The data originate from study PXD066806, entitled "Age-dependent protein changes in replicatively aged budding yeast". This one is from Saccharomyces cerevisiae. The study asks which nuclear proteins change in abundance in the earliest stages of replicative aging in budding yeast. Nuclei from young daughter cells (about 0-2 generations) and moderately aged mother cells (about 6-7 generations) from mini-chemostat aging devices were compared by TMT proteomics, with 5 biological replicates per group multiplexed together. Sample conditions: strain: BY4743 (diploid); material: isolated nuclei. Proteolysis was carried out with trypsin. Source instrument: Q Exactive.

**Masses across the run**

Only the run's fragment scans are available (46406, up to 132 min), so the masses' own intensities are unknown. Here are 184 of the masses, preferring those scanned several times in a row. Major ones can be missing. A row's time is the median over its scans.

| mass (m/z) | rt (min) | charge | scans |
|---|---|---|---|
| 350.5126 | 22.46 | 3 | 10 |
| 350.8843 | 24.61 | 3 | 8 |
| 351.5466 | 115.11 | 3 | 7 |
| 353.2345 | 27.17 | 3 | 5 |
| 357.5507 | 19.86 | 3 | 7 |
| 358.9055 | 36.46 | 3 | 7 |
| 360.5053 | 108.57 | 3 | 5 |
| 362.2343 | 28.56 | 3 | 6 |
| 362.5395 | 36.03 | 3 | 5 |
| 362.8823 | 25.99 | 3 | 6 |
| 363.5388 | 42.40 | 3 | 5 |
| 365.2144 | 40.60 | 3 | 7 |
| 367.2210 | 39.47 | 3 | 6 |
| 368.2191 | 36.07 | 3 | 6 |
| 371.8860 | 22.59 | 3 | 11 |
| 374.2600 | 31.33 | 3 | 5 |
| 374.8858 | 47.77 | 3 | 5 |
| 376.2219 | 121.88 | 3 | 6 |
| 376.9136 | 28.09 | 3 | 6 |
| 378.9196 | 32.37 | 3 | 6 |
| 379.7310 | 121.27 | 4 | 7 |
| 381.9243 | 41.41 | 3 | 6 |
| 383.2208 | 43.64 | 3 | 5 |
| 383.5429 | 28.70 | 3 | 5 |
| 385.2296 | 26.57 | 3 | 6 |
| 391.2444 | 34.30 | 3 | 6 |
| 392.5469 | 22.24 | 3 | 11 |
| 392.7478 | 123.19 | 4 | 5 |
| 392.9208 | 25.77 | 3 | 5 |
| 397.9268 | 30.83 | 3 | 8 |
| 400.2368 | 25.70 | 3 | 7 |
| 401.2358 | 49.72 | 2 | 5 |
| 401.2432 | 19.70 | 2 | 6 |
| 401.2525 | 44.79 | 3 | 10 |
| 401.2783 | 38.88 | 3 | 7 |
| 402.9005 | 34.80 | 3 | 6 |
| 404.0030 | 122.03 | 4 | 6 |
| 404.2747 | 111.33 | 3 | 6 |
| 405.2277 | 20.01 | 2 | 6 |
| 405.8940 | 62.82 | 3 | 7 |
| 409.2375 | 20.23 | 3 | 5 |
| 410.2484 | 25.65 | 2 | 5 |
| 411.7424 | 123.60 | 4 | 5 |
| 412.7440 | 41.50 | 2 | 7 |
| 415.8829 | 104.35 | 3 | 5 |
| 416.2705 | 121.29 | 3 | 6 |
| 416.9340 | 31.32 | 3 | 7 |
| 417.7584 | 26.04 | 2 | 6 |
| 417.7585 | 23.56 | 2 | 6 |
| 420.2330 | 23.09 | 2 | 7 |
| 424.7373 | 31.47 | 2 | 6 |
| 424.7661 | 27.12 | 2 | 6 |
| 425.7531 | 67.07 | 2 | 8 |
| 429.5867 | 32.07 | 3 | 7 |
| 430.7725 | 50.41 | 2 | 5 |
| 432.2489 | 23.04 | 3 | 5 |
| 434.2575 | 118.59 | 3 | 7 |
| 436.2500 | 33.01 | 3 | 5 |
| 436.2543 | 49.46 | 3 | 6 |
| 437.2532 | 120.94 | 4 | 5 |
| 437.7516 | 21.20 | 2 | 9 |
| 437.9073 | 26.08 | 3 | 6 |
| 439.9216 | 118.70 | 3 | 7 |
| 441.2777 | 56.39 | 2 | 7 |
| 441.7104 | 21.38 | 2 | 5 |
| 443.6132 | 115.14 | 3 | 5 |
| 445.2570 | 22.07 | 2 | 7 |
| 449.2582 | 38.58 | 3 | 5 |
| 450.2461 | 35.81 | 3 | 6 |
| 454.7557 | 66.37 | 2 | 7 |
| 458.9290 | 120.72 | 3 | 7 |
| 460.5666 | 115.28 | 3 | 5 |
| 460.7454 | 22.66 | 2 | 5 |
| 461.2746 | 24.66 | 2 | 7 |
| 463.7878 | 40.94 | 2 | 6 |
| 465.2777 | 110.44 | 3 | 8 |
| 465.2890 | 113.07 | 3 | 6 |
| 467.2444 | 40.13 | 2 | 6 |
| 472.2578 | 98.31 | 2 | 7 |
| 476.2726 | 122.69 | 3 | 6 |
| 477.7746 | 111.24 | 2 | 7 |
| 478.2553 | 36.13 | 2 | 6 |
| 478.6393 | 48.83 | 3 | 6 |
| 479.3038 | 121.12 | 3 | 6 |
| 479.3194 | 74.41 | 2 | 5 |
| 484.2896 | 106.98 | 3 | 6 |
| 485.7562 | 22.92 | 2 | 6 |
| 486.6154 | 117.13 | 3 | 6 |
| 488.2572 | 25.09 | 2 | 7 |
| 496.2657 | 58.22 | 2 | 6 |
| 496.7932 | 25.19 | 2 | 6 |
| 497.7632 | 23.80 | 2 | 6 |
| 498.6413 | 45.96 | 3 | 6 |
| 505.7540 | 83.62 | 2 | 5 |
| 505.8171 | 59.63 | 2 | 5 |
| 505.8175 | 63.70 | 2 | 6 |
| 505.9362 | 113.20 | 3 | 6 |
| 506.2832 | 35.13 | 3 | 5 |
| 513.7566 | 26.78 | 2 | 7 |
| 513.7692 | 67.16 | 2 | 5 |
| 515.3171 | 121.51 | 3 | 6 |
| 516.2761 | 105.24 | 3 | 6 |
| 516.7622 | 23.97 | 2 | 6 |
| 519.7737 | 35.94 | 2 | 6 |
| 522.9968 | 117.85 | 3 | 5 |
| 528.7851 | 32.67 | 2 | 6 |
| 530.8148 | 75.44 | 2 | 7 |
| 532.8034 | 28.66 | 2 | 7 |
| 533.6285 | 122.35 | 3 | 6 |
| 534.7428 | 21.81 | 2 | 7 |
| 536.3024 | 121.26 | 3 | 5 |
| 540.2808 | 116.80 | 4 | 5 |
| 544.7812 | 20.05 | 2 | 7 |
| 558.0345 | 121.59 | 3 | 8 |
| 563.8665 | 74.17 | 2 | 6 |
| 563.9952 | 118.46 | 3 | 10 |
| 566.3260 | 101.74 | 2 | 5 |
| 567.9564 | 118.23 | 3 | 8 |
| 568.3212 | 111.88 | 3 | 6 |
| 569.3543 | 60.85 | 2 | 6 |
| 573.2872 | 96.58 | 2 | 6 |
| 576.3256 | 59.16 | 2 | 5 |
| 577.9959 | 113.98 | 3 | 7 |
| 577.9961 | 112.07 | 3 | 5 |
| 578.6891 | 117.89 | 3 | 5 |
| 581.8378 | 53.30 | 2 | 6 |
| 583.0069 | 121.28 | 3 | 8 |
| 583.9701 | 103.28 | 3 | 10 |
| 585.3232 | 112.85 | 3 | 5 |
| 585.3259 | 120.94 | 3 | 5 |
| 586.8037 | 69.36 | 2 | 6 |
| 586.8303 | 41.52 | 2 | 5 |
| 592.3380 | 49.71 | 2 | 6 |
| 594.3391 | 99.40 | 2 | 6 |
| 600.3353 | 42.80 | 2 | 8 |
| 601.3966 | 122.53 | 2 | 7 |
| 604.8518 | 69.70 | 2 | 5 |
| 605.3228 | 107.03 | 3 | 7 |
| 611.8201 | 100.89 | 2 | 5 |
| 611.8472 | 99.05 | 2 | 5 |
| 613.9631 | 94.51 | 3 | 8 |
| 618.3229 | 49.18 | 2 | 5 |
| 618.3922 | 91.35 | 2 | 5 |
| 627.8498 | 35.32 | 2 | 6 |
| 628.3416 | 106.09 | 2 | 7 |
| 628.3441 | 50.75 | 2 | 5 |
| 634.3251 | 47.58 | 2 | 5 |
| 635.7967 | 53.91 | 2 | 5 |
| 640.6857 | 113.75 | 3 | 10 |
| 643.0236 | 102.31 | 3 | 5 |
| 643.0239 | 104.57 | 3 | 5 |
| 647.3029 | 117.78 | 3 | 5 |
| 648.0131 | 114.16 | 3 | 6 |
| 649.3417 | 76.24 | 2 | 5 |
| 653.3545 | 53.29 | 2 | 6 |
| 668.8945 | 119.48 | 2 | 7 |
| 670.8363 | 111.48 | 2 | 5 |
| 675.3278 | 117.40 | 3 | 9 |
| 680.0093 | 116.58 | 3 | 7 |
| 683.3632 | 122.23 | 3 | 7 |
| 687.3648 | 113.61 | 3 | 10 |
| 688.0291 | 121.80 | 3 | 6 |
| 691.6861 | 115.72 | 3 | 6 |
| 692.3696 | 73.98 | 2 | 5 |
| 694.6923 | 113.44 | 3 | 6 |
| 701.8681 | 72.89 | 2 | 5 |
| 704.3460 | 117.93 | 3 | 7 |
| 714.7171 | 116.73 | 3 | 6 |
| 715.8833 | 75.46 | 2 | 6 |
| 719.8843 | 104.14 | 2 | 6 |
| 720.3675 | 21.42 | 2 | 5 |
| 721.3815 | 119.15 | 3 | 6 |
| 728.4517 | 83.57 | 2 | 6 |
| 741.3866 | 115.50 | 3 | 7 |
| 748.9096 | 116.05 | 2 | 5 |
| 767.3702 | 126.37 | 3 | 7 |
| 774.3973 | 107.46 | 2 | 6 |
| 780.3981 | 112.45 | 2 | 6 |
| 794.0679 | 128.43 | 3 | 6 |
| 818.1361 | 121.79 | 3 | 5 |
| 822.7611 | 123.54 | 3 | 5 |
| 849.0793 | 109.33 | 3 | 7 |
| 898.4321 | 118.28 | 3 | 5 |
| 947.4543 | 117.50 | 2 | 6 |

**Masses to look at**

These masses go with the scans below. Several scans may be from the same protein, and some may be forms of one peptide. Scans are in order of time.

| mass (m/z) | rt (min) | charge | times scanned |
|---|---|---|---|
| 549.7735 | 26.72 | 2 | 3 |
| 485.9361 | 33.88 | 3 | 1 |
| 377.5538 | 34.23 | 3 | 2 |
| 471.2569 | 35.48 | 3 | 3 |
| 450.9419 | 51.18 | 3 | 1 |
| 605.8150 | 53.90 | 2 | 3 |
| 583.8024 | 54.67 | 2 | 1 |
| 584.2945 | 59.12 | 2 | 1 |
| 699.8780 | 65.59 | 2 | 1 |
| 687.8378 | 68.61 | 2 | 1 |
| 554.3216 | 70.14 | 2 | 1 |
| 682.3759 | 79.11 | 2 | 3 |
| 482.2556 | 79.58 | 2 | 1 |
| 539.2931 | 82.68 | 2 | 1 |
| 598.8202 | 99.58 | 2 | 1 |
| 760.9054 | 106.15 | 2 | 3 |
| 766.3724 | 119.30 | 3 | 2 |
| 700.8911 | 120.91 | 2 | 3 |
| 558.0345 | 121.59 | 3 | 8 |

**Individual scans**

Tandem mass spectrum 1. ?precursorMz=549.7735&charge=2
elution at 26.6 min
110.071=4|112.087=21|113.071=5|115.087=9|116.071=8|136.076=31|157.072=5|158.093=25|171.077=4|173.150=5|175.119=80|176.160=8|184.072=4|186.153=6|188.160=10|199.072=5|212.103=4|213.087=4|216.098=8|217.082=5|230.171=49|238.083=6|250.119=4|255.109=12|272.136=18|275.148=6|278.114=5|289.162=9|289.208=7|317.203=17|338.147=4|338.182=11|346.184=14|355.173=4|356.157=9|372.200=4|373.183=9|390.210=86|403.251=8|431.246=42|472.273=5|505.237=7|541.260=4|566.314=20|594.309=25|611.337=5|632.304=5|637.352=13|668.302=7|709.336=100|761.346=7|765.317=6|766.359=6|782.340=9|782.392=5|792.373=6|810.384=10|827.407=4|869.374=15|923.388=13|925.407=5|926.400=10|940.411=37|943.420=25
Suggested sequence: (tmt)-SNYDTNR
Chance of being right: 99%
Alternative assignments: none
Peak labels: 175.119 -> y1; 289.162 -> y2; 390.210 -> y3; 505.237 -> y4; 668.302 -> y5; 782.340 -> y6; 317.203 -> b1; 431.246 -> b2; 594.309 -> b3; 709.336 -> b4; 810.384 -> b5; 158.093 -> y1-NH3; 272.136 -> y2-NH3; 372.200 -> y3-H2O; 373.183 -> y3-NH3; 765.317 -> y6-NH3; 792.373 -> b5-H2O; 289.208 -> a1; 403.251 -> a2; 566.314 -> a3; 782.392 -> a5; 541.260 -> p-NH3^2; 199.072 -> internal DT-H2O; 216.098 -> internal TN; 217.082 -> internal DT; 250.119 -> internal NY-CO; 278.114 -> internal NY; 112.087 -> immonium R-NH3; 136.076 -> immonium Y; 230.171 -> cleaved tag

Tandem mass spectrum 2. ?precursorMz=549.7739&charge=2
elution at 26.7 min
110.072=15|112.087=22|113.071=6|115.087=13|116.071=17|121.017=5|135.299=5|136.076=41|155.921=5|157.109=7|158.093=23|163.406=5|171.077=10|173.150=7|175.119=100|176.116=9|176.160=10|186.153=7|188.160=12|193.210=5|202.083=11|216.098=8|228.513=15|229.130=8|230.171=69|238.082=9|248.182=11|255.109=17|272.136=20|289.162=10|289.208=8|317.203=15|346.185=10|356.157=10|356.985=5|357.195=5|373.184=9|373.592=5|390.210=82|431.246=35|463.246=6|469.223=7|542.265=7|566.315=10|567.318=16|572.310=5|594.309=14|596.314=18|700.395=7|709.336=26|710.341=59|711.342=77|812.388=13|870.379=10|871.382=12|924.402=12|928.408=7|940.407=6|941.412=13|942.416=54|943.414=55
Same precursor as scan 1 and at about the same time. Shared peaks include scan 1's b1, b2, b3, b4, y1, y2 and y3.
Suggested sequence: (tmt)-SNYDTNR
Chance of being right: 98%
Alternative assignments: none
Peak labels: 175.119 -> y1; 289.162 -> y2; 390.210 -> y3; 317.203 -> b1; 431.246 -> b2; 594.309 -> b3; 709.336 -> b4; 157.109 -> y1-H2O; 158.093 -> y1-NH3; 272.136 -> y2-NH3; 373.184 -> y3-NH3; 289.208 -> a1; 566.315 -> a3; 112.087 -> immonium R-NH3; 136.076 -> immonium Y; 230.171 -> cleaved tag

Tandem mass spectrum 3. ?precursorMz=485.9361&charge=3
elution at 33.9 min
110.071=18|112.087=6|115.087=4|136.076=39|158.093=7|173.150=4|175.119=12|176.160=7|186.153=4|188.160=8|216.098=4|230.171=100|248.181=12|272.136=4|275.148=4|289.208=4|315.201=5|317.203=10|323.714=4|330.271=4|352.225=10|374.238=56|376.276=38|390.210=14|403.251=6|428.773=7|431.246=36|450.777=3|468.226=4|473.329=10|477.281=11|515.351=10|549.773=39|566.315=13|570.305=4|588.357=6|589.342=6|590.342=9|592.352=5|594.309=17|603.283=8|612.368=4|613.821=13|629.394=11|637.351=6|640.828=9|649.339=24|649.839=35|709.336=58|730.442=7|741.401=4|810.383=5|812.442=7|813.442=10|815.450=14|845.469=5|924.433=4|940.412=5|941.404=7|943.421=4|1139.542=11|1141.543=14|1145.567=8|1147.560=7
Against scan 2, this peptide measures about 357.25 Da heavier. Shared peaks include that scan's b1, b2, b3 and b4.
Suggested sequence: (tmt)-SNYDTNRK(tmt)
Chance of being right: 99%
Alternative assignments: none
Peak labels: 376.276 -> y1; 323.714 -> y3^2; 374.238 -> y4^2; 570.305 -> y7^2; 317.203 -> b1; 431.246 -> b2; 594.309 -> b3; 709.336 -> b4; 810.383 -> b5; 924.433 -> b6; 515.351 -> y2-NH3; 629.394 -> y3-NH3; 315.201 -> y3-NH3^2; 730.442 -> y4-NH3; 845.469 -> y5-NH3; 289.208 -> a1; 403.251 -> a2; 566.315 -> a3; 112.087 -> immonium R-NH3; 136.076 -> immonium Y; 230.171 -> cleaved tag

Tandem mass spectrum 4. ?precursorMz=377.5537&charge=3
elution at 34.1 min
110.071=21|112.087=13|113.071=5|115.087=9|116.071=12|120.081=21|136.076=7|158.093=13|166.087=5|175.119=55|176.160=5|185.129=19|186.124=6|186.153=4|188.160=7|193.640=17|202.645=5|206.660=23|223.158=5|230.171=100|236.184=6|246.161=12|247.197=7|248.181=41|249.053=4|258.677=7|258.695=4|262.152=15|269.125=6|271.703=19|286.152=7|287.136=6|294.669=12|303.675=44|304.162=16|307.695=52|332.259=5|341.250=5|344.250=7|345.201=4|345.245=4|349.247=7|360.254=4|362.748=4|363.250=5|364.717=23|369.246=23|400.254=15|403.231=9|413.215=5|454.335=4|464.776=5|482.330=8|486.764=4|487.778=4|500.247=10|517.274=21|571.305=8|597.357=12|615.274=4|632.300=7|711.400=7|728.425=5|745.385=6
Suggested sequence: (tmt)-RLDNVER
Chance of being right: 99%
Alternative assignments: none
Peak labels: 175.119 -> y1; 304.162 -> y2; 403.231 -> y3; 517.274 -> y4; 632.300 -> y5; 745.385 -> y6; 193.640 -> b1^2; 307.695 -> b3^2; 728.425 -> b4; 364.717 -> b4^2; 158.093 -> y1-NH3; 286.152 -> y2-H2O; 287.136 -> y2-NH3; 500.247 -> y4-NH3; 615.274 -> y5-NH3; 482.330 -> b2-NH3; 597.357 -> b3-NH3; 711.400 -> b4-NH3; 112.087 -> immonium R-NH3; 230.171 -> cleaved tag

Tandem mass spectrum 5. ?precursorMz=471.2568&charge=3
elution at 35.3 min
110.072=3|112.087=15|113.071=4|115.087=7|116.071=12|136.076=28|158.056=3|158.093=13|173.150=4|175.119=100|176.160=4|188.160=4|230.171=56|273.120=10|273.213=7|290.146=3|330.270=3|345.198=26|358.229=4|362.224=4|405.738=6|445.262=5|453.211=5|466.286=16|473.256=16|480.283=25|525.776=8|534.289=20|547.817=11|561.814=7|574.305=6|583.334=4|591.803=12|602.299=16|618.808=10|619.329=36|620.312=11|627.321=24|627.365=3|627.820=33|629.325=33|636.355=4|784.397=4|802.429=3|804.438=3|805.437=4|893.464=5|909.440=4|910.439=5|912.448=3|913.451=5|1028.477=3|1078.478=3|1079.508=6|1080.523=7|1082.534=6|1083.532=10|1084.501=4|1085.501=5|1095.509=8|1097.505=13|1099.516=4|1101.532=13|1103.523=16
Suggested sequence: (tmt)-DQEK(tmt)YDR
Chance of being right: 99%
Alternative assignments: none
Peak labels: 175.119 -> y1; 290.146 -> y2; 453.211 -> y3; 405.738 -> y4^2; 534.289 -> y6^2; 345.198 -> b1; 473.256 -> b2; 602.299 -> b3; 480.283 -> b4^2; 561.814 -> b5^2; 619.329 -> b6^2; 158.093 -> y1-NH3; 273.120 -> y2-NH3; 525.776 -> y6-NH3^2; 445.262 -> a2; 574.305 -> a3; 636.355 -> internal K(tmt)YD; 112.087 -> immonium R-NH3; 136.076 -> immonium Y; 230.171 -> cleaved tag

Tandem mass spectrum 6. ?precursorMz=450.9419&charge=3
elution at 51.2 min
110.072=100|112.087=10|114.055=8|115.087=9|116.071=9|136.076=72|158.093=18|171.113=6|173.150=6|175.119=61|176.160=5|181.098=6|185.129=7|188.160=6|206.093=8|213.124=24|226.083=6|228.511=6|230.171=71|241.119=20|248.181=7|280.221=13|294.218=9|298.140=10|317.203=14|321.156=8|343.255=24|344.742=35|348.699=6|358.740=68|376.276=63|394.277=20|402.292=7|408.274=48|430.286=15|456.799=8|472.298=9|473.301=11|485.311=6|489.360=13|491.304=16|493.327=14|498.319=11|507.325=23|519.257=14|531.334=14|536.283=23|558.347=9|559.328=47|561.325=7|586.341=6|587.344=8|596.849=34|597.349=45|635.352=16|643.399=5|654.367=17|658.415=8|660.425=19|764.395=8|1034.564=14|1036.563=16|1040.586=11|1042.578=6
Suggested sequence: (tmt)-K(tmt)EVPTYR
Chance of being right: 99%
Alternative assignments: none
Peak labels: 175.119 -> y1; 536.283 -> y4; 635.352 -> y5; 764.395 -> y6; 294.218 -> b1^2; 358.740 -> b2^2; 408.274 -> b3^2; 456.799 -> b4^2; 507.325 -> b5^2; 158.093 -> y1-NH3; 321.156 -> y2-NH3; 519.257 -> y4-NH3; 498.319 -> b5-H2O^2; 112.087 -> immonium R-NH3; 136.076 -> immonium Y; 230.171 -> cleaved tag

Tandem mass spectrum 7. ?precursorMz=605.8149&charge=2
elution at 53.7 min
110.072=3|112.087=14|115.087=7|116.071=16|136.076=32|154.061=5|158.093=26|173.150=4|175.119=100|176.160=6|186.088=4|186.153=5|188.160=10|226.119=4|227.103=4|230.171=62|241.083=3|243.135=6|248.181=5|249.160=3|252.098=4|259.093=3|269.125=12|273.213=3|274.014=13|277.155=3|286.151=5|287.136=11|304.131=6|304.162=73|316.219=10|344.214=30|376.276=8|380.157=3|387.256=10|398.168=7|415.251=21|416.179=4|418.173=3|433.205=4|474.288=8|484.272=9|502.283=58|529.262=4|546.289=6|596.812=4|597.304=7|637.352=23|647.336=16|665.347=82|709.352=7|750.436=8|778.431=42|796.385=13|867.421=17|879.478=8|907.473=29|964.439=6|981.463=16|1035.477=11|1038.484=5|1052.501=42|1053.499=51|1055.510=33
Suggested sequence: (tmt)-NASYLEER
Chance of being right: 99%
Alternative assignments: none
Peak labels: 175.119 -> y1; 304.162 -> y2; 433.205 -> y3; 546.289 -> y4; 709.352 -> y5; 796.385 -> y6; 867.421 -> y7; 344.214 -> b1; 415.251 -> b2; 502.283 -> b3; 665.347 -> b4; 778.431 -> b5; 907.473 -> b6; 158.093 -> y1-NH3; 286.151 -> y2-H2O; 287.136 -> y2-NH3; 416.179 -> y3-NH3; 529.262 -> y4-NH3; 484.272 -> b3-H2O; 647.336 -> b4-H2O; 316.219 -> a1; 387.256 -> a2; 474.288 -> a3; 637.352 -> a4; 750.436 -> a5; 879.478 -> a6; 596.812 -> p-H2O^2; 597.304 -> p-NH3^2; 241.083 -> internal EE-H2O; 243.135 -> internal LE; 249.160 -> internal YL-CO; 259.093 -> internal EE; 277.155 -> internal YL; 112.087 -> immonium R-NH3; 136.076 -> immonium Y; 230.171 -> cleaved tag

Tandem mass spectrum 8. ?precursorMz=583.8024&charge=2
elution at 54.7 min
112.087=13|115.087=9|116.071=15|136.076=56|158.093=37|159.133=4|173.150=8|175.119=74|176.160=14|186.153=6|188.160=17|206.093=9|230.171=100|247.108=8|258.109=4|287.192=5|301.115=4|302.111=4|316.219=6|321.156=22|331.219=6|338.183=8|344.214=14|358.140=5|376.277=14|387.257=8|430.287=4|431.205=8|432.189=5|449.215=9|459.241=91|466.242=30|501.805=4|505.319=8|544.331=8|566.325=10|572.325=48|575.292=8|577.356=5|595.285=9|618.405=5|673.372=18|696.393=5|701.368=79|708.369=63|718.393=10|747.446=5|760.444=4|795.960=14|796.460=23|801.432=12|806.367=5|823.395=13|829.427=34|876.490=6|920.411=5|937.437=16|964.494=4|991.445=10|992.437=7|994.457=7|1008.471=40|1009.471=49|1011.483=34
Suggested sequence: (tmt)-NDLEQYR
Chance of being right: 99%
Alternative assignments: none
Peak labels: 175.119 -> y1; 338.183 -> y2; 466.242 -> y3; 595.285 -> y4; 708.369 -> y5; 823.395 -> y6; 344.214 -> b1; 459.241 -> b2; 572.325 -> b3; 701.368 -> b4; 829.427 -> b5; 158.093 -> y1-NH3; 321.156 -> y2-NH3; 449.215 -> y3-NH3; 806.367 -> y6-NH3; 316.219 -> a1; 544.331 -> a3; 673.372 -> a4; 801.432 -> a5; 575.292 -> p-NH3^2; 258.109 -> internal EQ; 112.087 -> immonium R-NH3; 136.076 -> immonium Y; 230.171 -> cleaved tag

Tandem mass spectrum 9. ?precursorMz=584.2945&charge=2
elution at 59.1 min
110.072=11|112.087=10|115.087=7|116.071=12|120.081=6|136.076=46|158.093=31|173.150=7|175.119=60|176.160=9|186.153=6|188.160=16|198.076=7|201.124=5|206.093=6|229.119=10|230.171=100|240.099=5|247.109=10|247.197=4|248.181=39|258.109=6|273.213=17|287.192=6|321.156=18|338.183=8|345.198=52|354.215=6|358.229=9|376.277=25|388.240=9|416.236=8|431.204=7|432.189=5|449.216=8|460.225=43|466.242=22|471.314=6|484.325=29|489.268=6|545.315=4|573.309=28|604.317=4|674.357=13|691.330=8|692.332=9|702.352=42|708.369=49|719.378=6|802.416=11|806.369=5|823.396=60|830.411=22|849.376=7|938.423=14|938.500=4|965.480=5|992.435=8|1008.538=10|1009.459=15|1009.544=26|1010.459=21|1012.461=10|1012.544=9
Relative to scan 8, the neutral mass is about 0.98 Da heavier. Recurring here: scan 8's y1, y2, y3, y5 and y6. Shifted by that mass: that scan's b1 to 345.198, b2 to 460.225, b3 to 573.309, b4 to 702.352, b5 to 830.411.
Suggested sequence: (tmt)-N(deam)DLEQYR
Chance of being right: 99%
Alternative assignments: none
Peak labels: 175.119 -> y1; 338.183 -> y2; 466.242 -> y3; 708.369 -> y5; 823.396 -> y6; 345.198 -> b1; 460.225 -> b2; 573.309 -> b3; 702.352 -> b4; 830.411 -> b5; 158.093 -> y1-NH3; 321.156 -> y2-NH3; 449.216 -> y3-NH3; 806.369 -> y6-NH3; 545.315 -> a3; 674.357 -> a4; 802.416 -> a5; 201.124 -> internal DL-CO; 229.119 -> internal DL; 240.099 -> internal EQ-H2O; 258.109 -> internal EQ; 112.087 -> immonium R-NH3; 136.076 -> immonium Y; 230.171 -> cleaved tag

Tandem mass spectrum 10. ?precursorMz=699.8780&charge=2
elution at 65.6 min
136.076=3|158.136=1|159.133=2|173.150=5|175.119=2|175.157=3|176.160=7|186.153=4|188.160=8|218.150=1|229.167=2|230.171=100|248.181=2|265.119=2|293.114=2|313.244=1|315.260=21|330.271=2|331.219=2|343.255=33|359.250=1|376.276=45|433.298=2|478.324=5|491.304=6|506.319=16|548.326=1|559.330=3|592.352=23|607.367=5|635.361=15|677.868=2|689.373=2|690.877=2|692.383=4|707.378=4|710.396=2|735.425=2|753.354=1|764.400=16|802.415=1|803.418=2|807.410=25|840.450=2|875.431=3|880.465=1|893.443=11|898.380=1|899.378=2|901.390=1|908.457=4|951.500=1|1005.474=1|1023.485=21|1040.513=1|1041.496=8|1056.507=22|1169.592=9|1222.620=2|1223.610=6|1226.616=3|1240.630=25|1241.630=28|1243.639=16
Suggested sequence: (tmt)-LYEGDTDK(tmt)
Chance of being right: 99%
Alternative assignments: none
Peak labels: 376.276 -> y1; 491.304 -> y2; 592.352 -> y3; 707.378 -> y4; 764.400 -> y5; 893.443 -> y6; 1056.507 -> y7; 343.255 -> b1; 506.319 -> b2; 635.361 -> b3; 692.383 -> b4; 807.410 -> b5; 908.457 -> b6; 1023.485 -> b7; 359.250 -> y1-NH3; 689.373 -> y4-H2O; 875.431 -> y6-H2O; 1005.474 -> b7-H2O; 315.260 -> a1; 478.324 -> a2; 607.367 -> a3; 880.465 -> a6; 690.877 -> p-H2O^2; 265.119 -> internal YE-CO; 293.114 -> internal YE; 136.076 -> immonium Y; 230.171 -> cleaved tag

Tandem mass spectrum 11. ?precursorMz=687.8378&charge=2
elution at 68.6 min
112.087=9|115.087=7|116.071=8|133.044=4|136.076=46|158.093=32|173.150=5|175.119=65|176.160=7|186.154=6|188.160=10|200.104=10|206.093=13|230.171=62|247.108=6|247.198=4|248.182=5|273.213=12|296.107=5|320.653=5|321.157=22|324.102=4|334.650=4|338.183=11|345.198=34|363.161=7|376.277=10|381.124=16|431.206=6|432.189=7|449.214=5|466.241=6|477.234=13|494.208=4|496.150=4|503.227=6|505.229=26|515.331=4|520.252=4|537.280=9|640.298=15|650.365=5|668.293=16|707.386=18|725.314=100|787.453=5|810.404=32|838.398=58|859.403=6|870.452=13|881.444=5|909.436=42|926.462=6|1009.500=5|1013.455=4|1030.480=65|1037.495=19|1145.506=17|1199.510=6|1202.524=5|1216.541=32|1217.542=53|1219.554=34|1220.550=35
Suggested sequence: (tmt)-DC(cam)YGIAQYR
Chance of being right: 99%
Alternative assignments: none
Peak labels: 175.119 -> y1; 338.183 -> y2; 466.241 -> y3; 537.280 -> y4; 650.365 -> y5; 707.386 -> y6; 870.452 -> y7; 1030.480 -> y8; 345.198 -> b1; 505.229 -> b2; 668.293 -> b3; 725.314 -> b4; 838.398 -> b5; 909.436 -> b6; 1037.495 -> b7; 158.093 -> y1-NH3; 321.157 -> y2-NH3; 449.214 -> y3-NH3; 520.252 -> y4-NH3; 1013.455 -> y8-NH3; 477.234 -> a2; 640.298 -> a3; 810.404 -> a5; 881.444 -> a6; 1009.500 -> a7; 200.104 -> internal AQ; 296.107 -> internal C(cam)Y-CO; 324.102 -> internal C(cam)Y; 381.124 -> internal C(cam)YG; 494.208 -> internal C(cam)YGI; 112.087 -> immonium R-NH3; 133.044 -> immonium C(cam); 136.076 -> immonium Y; 230.171 -> cleaved tag

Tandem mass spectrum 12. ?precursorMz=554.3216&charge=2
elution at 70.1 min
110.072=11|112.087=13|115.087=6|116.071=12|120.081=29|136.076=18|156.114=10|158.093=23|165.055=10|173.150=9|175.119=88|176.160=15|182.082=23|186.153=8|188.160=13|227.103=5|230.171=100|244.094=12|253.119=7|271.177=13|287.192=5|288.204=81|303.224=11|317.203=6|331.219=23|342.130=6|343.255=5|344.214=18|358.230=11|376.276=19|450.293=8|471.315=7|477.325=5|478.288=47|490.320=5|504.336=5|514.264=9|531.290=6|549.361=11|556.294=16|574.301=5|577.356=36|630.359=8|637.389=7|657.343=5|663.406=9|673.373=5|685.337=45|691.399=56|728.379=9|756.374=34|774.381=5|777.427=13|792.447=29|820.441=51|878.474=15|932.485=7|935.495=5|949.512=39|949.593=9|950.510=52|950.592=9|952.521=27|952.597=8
Suggested sequence: (tmt)-TFVNEIR
Chance of being right: 98%
Alternative assignments: none
Peak labels: 175.119 -> y1; 288.204 -> y2; 531.290 -> y4; 630.359 -> y5; 777.427 -> y6; 331.219 -> b1; 478.288 -> b2; 577.356 -> b3; 691.399 -> b4; 820.441 -> b5; 158.093 -> y1-NH3; 271.177 -> y2-NH3; 514.264 -> y4-NH3; 303.224 -> a1; 450.293 -> a2; 549.361 -> a3; 663.406 -> a4; 792.447 -> a5; 244.094 -> internal NE; 112.087 -> immonium R-NH3; 120.081 -> immonium F; 230.171 -> cleaved tag

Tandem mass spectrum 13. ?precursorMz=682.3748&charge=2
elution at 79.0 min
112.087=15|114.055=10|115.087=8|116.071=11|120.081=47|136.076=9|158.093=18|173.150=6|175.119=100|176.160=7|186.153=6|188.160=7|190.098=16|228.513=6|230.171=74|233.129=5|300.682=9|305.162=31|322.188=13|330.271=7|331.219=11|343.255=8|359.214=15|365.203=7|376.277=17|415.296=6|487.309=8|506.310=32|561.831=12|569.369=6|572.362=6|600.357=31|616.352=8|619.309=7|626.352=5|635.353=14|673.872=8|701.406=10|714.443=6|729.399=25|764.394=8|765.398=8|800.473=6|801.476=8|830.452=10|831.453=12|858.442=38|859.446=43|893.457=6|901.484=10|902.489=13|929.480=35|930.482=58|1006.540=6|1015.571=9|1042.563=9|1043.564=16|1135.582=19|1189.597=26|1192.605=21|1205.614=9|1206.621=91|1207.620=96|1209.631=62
Suggested sequence: (ac)-AEK(tmt)EEAIFR
Chance of being right: 99%
Alternative assignments: none
Peak labels: 175.119 -> y1; 322.188 -> y2; 506.310 -> y4; 635.353 -> y5; 764.394 -> y6; 114.055 -> b1; 600.357 -> b3; 729.399 -> b4; 365.203 -> b4^2; 858.442 -> b5; 929.480 -> b6; 1042.563 -> b7; 158.093 -> y1-NH3; 305.162 -> y2-NH3; 572.362 -> a3; 701.406 -> a4; 830.452 -> a5; 901.484 -> a6; 616.352 -> internal EK(tmt)E; 112.087 -> immonium R-NH3; 120.081 -> immonium F; 230.171 -> cleaved tag

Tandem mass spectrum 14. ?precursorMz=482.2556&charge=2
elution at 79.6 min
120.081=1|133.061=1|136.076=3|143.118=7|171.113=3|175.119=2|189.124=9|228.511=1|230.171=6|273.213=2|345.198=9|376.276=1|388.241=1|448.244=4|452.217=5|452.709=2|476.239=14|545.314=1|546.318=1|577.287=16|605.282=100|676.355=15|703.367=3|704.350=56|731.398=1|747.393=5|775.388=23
Suggested sequence: (tmt)-DMEVAVA
Chance of being right: 98%
Alternative assignments: none
Peak labels: 189.124 -> y2; 345.198 -> b1; 476.239 -> b2; 605.282 -> b3; 704.350 -> b4; 775.388 -> b5; 171.113 -> y2-H2O; 448.244 -> a2; 577.287 -> a3; 676.355 -> a4; 747.393 -> a5; 230.171 -> cleaved tag

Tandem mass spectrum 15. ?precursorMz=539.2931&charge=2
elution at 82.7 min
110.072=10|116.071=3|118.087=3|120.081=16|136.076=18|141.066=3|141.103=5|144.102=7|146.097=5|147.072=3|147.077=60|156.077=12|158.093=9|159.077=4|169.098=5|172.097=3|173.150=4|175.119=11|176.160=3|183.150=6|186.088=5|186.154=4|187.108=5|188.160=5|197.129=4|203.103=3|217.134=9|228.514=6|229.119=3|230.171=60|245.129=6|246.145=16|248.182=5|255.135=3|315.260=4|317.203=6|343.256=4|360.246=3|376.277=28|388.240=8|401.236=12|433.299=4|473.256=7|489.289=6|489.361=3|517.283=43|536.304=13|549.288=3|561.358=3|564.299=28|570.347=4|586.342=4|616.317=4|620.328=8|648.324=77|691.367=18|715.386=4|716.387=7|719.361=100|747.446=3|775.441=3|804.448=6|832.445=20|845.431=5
Suggested sequence: (tmt)-SAEMALVQ
Chance of being right: 99%
Alternative assignments: none
Peak labels: 147.077 -> y1; 246.145 -> y2; 317.203 -> b1; 388.240 -> b2; 517.283 -> b3; 648.324 -> b4; 719.361 -> b5; 832.445 -> b6; 229.119 -> y2-NH3; 360.246 -> a2; 489.289 -> a3; 620.328 -> a4; 691.367 -> a5; 804.448 -> a6; 230.171 -> cleaved tag

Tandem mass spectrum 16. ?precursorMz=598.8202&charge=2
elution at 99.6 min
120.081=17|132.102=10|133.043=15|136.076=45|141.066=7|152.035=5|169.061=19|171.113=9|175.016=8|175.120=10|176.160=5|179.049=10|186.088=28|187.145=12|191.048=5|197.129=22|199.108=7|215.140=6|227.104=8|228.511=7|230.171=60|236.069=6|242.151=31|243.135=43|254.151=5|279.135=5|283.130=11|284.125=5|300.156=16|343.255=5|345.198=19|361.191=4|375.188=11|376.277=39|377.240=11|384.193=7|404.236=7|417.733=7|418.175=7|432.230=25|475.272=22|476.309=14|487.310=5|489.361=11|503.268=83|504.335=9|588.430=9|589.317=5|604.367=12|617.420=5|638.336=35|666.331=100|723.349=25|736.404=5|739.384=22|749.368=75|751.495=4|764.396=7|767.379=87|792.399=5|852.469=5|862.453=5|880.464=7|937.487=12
Suggested sequence: (tmt)-DSAYTLGQL
Chance of being right: 99%
Alternative assignments: none
Peak labels: 132.102 -> y1; 345.198 -> b1; 432.230 -> b2; 503.268 -> b3; 666.331 -> b4; 767.379 -> b5; 880.464 -> b6; 937.487 -> b7; 242.151 -> y2-H2O; 243.135 -> y2-NH3; 300.156 -> y3-NH3; 749.368 -> b5-H2O; 862.453 -> b6-H2O; 404.236 -> a2; 475.272 -> a3; 638.336 -> a4; 739.384 -> a5; 852.469 -> a6; 171.113 -> internal LG; 186.088 -> internal GQ; 187.145 -> internal TL-CO; 197.129 -> internal TL-H2O; 215.140 -> internal TL; 136.076 -> immonium Y; 230.171 -> cleaved tag

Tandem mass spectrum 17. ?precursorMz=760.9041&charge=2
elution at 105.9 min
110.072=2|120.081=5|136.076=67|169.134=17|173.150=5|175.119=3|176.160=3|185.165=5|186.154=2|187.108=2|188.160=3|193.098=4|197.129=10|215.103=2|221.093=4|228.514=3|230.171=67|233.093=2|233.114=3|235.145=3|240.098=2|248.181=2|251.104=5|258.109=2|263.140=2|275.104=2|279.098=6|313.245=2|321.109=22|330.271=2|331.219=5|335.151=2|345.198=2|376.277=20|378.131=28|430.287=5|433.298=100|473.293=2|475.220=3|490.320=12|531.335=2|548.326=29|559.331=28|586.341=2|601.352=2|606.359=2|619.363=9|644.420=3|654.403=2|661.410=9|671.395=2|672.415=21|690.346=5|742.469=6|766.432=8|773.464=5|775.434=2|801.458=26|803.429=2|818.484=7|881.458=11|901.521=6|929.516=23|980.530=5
Suggested sequence: (tmt)-TVEIEQPVYDV
Chance of being right: 99%
Alternative assignments: none
Peak labels: 233.114 -> y2; 331.219 -> b1; 430.287 -> b2; 559.331 -> b3; 672.415 -> b4; 801.458 -> b5; 929.516 -> b6; 215.103 -> y2-H2O; 654.403 -> b4-H2O; 531.335 -> a3; 644.420 -> a4; 773.464 -> a5; 901.521 -> a6; 475.220 -> internal PVYD; 136.076 -> immonium Y; 230.171 -> cleaved tag

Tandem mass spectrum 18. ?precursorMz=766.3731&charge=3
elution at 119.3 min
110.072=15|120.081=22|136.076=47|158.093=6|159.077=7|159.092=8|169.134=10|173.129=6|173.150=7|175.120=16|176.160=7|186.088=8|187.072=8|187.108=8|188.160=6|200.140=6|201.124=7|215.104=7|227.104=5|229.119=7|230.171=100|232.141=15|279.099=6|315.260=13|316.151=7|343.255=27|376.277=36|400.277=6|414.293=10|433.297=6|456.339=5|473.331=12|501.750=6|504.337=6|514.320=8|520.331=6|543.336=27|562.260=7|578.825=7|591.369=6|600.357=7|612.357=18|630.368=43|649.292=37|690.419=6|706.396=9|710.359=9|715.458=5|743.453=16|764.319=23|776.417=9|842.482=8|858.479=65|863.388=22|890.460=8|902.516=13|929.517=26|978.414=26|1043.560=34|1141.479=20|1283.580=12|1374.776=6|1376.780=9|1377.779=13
Suggested sequence: (tmt)-IAESLDANLYDVDSSNEGR
Chance of being right: 99%
Alternative assignments: none
Peak labels: 175.120 -> y1; 232.141 -> y2; 562.260 -> y5; 649.292 -> y6; 764.319 -> y7; 863.388 -> y8; 978.414 -> y9; 1141.479 -> y10; 343.255 -> b1; 414.293 -> b2; 543.336 -> b3; 630.368 -> b4; 743.453 -> b5; 858.479 -> b6; 929.517 -> b7; 1043.560 -> b8; 158.093 -> y1-NH3; 612.357 -> b4-H2O; 315.260 -> a1; 715.458 -> a5; 159.077 -> internal DA-CO; 173.129 -> internal SL-CO; 186.088 -> internal AN; 187.072 -> internal DA; 187.108 -> internal DV-CO; 201.124 -> internal SL; 215.104 -> internal DV; 229.119 -> internal LD; 279.099 -> internal YD; 316.151 -> internal SLD; 136.076 -> immonium Y; 230.171 -> cleaved tag

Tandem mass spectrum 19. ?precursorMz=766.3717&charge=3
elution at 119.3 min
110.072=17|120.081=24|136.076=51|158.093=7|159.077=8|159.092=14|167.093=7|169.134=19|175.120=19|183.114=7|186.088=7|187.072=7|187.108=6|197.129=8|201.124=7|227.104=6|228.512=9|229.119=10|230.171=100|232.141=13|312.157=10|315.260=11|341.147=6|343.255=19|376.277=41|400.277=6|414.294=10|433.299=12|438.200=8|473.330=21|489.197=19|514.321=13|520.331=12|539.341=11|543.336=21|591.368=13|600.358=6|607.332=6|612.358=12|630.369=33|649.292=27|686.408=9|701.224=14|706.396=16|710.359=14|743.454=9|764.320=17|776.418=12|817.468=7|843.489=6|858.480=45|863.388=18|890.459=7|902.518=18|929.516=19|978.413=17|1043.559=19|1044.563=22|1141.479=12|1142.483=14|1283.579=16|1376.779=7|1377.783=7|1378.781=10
The same precursor as scan 18 and at about the same time. The peaks in common include scan 18's b8, y1, y2, y6, y7, y8, y9 and y10.
Suggested sequence: (tmt)-IAESLDANLYDVDSSNEGR
Chance of being right: 99%
Alternative assignments: none
Peak labels: 175.120 -> y1; 232.141 -> y2; 649.292 -> y6; 764.320 -> y7; 863.388 -> y8; 978.413 -> y9; 1141.479 -> y10; 343.255 -> b1; 414.294 -> b2; 543.336 -> b3; 630.369 -> b4; 743.454 -> b5; 858.480 -> b6; 929.516 -> b7; 1043.559 -> b8; 158.093 -> y1-NH3; 612.358 -> b4-H2O; 315.260 -> a1; 136.076 -> immonium Y; 230.171 -> cleaved tag; 1044.563 -> b8 iso1; 1142.483 -> y10 iso1

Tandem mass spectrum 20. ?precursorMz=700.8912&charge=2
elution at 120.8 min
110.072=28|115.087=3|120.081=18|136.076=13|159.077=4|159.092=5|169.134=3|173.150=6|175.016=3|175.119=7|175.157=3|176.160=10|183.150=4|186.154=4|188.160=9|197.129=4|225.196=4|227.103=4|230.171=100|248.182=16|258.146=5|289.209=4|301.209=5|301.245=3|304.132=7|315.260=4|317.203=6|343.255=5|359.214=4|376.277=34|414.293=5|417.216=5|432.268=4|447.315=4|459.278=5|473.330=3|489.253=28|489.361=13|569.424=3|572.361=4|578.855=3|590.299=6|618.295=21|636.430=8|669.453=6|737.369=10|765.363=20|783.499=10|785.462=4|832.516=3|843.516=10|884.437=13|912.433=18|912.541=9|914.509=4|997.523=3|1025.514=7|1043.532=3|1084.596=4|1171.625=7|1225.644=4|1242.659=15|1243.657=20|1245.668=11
Suggested sequence: (tmt)-SGDEFFLK(tmt)
Chance of being right: 99%
Alternative assignments: none
Peak labels: 376.277 -> y1; 489.361 -> y2; 636.430 -> y3; 783.499 -> y4; 912.541 -> y5; 1084.596 -> y7; 317.203 -> b1; 489.253 -> b3; 618.295 -> b4; 765.363 -> b5; 912.433 -> b6; 1025.514 -> b7; 289.209 -> a1; 590.299 -> a4; 737.369 -> a5; 884.437 -> a6; 997.523 -> a7; 120.081 -> immonium F; 230.171 -> cleaved tag

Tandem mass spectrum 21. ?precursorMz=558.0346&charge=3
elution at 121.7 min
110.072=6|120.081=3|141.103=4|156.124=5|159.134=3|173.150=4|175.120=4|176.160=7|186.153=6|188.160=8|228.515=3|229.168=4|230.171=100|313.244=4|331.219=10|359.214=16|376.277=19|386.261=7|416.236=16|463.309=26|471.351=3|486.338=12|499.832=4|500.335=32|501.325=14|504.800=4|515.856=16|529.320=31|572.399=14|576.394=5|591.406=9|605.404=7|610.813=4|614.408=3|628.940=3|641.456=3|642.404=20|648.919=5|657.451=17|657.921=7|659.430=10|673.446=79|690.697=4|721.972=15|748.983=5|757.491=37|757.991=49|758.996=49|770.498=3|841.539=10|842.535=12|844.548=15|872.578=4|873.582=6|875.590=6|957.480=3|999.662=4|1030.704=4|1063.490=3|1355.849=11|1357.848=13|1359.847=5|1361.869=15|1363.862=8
Suggested sequence: (tmt)-EGIIK(tmt)PISK(tmt)
Chance of being right: 99%
Alternative assignments: none
Peak labels: 376.277 -> y1; 463.309 -> y2; 576.394 -> y3; 673.446 -> y4; 1030.704 -> y5; 515.856 -> y5^2; 572.399 -> y6^2; 628.940 -> y7^2; 657.451 -> y8^2; 359.214 -> b1; 416.236 -> b2; 529.320 -> b3; 642.404 -> b4; 999.662 -> b5; 500.335 -> b5^2; 605.404 -> b7^2; 648.919 -> b8^2; 331.219 -> a1; 501.325 -> a3; 614.408 -> a4; 471.351 -> internal IK(tmt); 641.456 -> internal GIIK(tmt); 230.171 -> cleaved tag

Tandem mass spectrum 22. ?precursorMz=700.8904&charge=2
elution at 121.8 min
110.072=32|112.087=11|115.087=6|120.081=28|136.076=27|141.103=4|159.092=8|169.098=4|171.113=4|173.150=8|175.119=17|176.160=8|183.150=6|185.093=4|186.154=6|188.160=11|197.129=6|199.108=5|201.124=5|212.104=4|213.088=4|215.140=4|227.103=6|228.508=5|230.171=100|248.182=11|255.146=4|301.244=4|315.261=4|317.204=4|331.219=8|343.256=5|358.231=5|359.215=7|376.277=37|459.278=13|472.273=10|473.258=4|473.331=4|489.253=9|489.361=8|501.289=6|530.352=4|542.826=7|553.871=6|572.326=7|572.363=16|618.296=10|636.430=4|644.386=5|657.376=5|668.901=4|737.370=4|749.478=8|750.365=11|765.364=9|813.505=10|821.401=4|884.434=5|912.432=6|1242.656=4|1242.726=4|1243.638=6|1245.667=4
Same precursor as scan 20. Recurring here: that scan's b1, b3, b4, b5, b6, y1, y2 and y3.
Suggested sequence: (tmt)-SGDEFFLK(tmt)
Chance of being right: 99%
Alternative assignments: none
Peak labels: 376.277 -> y1; 489.361 -> y2; 636.430 -> y3; 317.204 -> b1; 489.253 -> b3; 618.296 -> b4; 765.364 -> b5; 912.432 -> b6; 737.370 -> a5; 884.434 -> a6; 120.081 -> immonium F; 230.171 -> cleaved tag

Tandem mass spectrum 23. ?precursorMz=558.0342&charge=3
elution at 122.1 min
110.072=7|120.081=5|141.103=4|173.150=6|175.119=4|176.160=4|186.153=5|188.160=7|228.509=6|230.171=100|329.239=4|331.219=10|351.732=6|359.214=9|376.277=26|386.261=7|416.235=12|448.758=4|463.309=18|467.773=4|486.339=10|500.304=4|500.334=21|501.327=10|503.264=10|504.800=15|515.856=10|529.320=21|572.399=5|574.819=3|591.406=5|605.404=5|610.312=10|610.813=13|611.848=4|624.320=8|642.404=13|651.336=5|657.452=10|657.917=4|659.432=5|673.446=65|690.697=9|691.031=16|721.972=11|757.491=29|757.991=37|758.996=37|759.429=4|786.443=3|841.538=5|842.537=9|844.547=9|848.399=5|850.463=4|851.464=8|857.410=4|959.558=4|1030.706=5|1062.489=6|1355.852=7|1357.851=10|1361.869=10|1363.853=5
Same precursor as scan 21 and at about the same time. Recurring here: scan 21's b7^2, y1, y2, y4, y5, y5^2, y6^2 and y8^2.
Suggested sequence: (tmt)-EGIIK(tmt)PISK(tmt)
Chance of being right: 99%
Alternative assignments: none
Peak labels: 376.277 -> y1; 463.309 -> y2; 673.446 -> y4; 1030.706 -> y5; 515.856 -> y5^2; 572.399 -> y6^2; 657.452 -> y8^2; 359.214 -> b1; 416.235 -> b2; 529.320 -> b3; 642.404 -> b4; 500.334 -> b5^2; 605.404 -> b7^2; 331.219 -> a1; 501.327 -> a3; 230.171 -> cleaved tag

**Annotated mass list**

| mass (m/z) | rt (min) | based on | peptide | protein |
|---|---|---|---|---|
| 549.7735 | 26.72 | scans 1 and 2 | (tmt)-SNYDTNR | VPH1 |
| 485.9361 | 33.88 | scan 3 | (tmt)-SNYDTNRK(tmt) | VPH1 |
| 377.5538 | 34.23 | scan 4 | (tmt)-RLDNVER | VPH1 |
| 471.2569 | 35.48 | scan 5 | (tmt)-DQEK(tmt)YDR | RPS25A (or a close relative) |
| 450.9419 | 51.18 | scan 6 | (tmt)-K(tmt)EVPTYR | RPS25A (or a close relative) |
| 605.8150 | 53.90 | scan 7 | (tmt)-NASYLEER | VPH1 |
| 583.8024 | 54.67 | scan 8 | (tmt)-NDLEQYR | VPH1 |
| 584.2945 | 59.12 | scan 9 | (tmt)-N(deam)DLEQYR | VPH1 |
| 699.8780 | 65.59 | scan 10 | (tmt)-LYEGDTDK(tmt) | VPH1 |
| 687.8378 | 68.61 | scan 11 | (tmt)-DC(cam)YGIAQYR | VPH1 |
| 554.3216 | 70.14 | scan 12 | (tmt)-TFVNEIR | VPH1 |
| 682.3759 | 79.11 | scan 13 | (ac)-AEK(tmt)EEAIFR | VPH1 |
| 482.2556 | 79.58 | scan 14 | (tmt)-DMEVAVA | VPH1 |
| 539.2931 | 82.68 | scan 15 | (tmt)-SAEMALVQ | VPH1 |
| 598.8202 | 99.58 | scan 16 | (tmt)-DSAYTLGQL | VPH1 |
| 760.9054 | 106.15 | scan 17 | (tmt)-TVEIEQPVYDV | VPH1 |
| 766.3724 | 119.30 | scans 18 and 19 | (tmt)-IAESLDANLYDVDSSNEGR | VPH1 |
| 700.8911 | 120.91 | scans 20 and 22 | (tmt)-SGDEFFLK(tmt) | VPH1 |
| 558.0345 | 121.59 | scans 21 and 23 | (tmt)-EGIIK(tmt)PISK(tmt) | RPS25A (or a close relative) |

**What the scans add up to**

- Scans 1, 2, 3, 4, 7, 8, 9, 10, 11, 12, 13, 14, 15, 16, 17, 18, 19, 20 and 22: 15 peptides of V-type proton ATPase subunit a, vacuolar isoform (VPH1, P32563). These scans cover residues 2-18, 28-36, 54-67, 83-90, 113-120, 136-142, 147-154, 215-225, 252-270, 326-333, 395-403 and 826-832 of its 840 residues.
- Scans 5, 6, 21 and 23: 3 peptides of Small ribosomal subunit protein eS25A (RPS25A, Q3E792). These scans cover residues 43-49, 52-58 and 86-94 of its 108 residues. Each could also come from a close relative.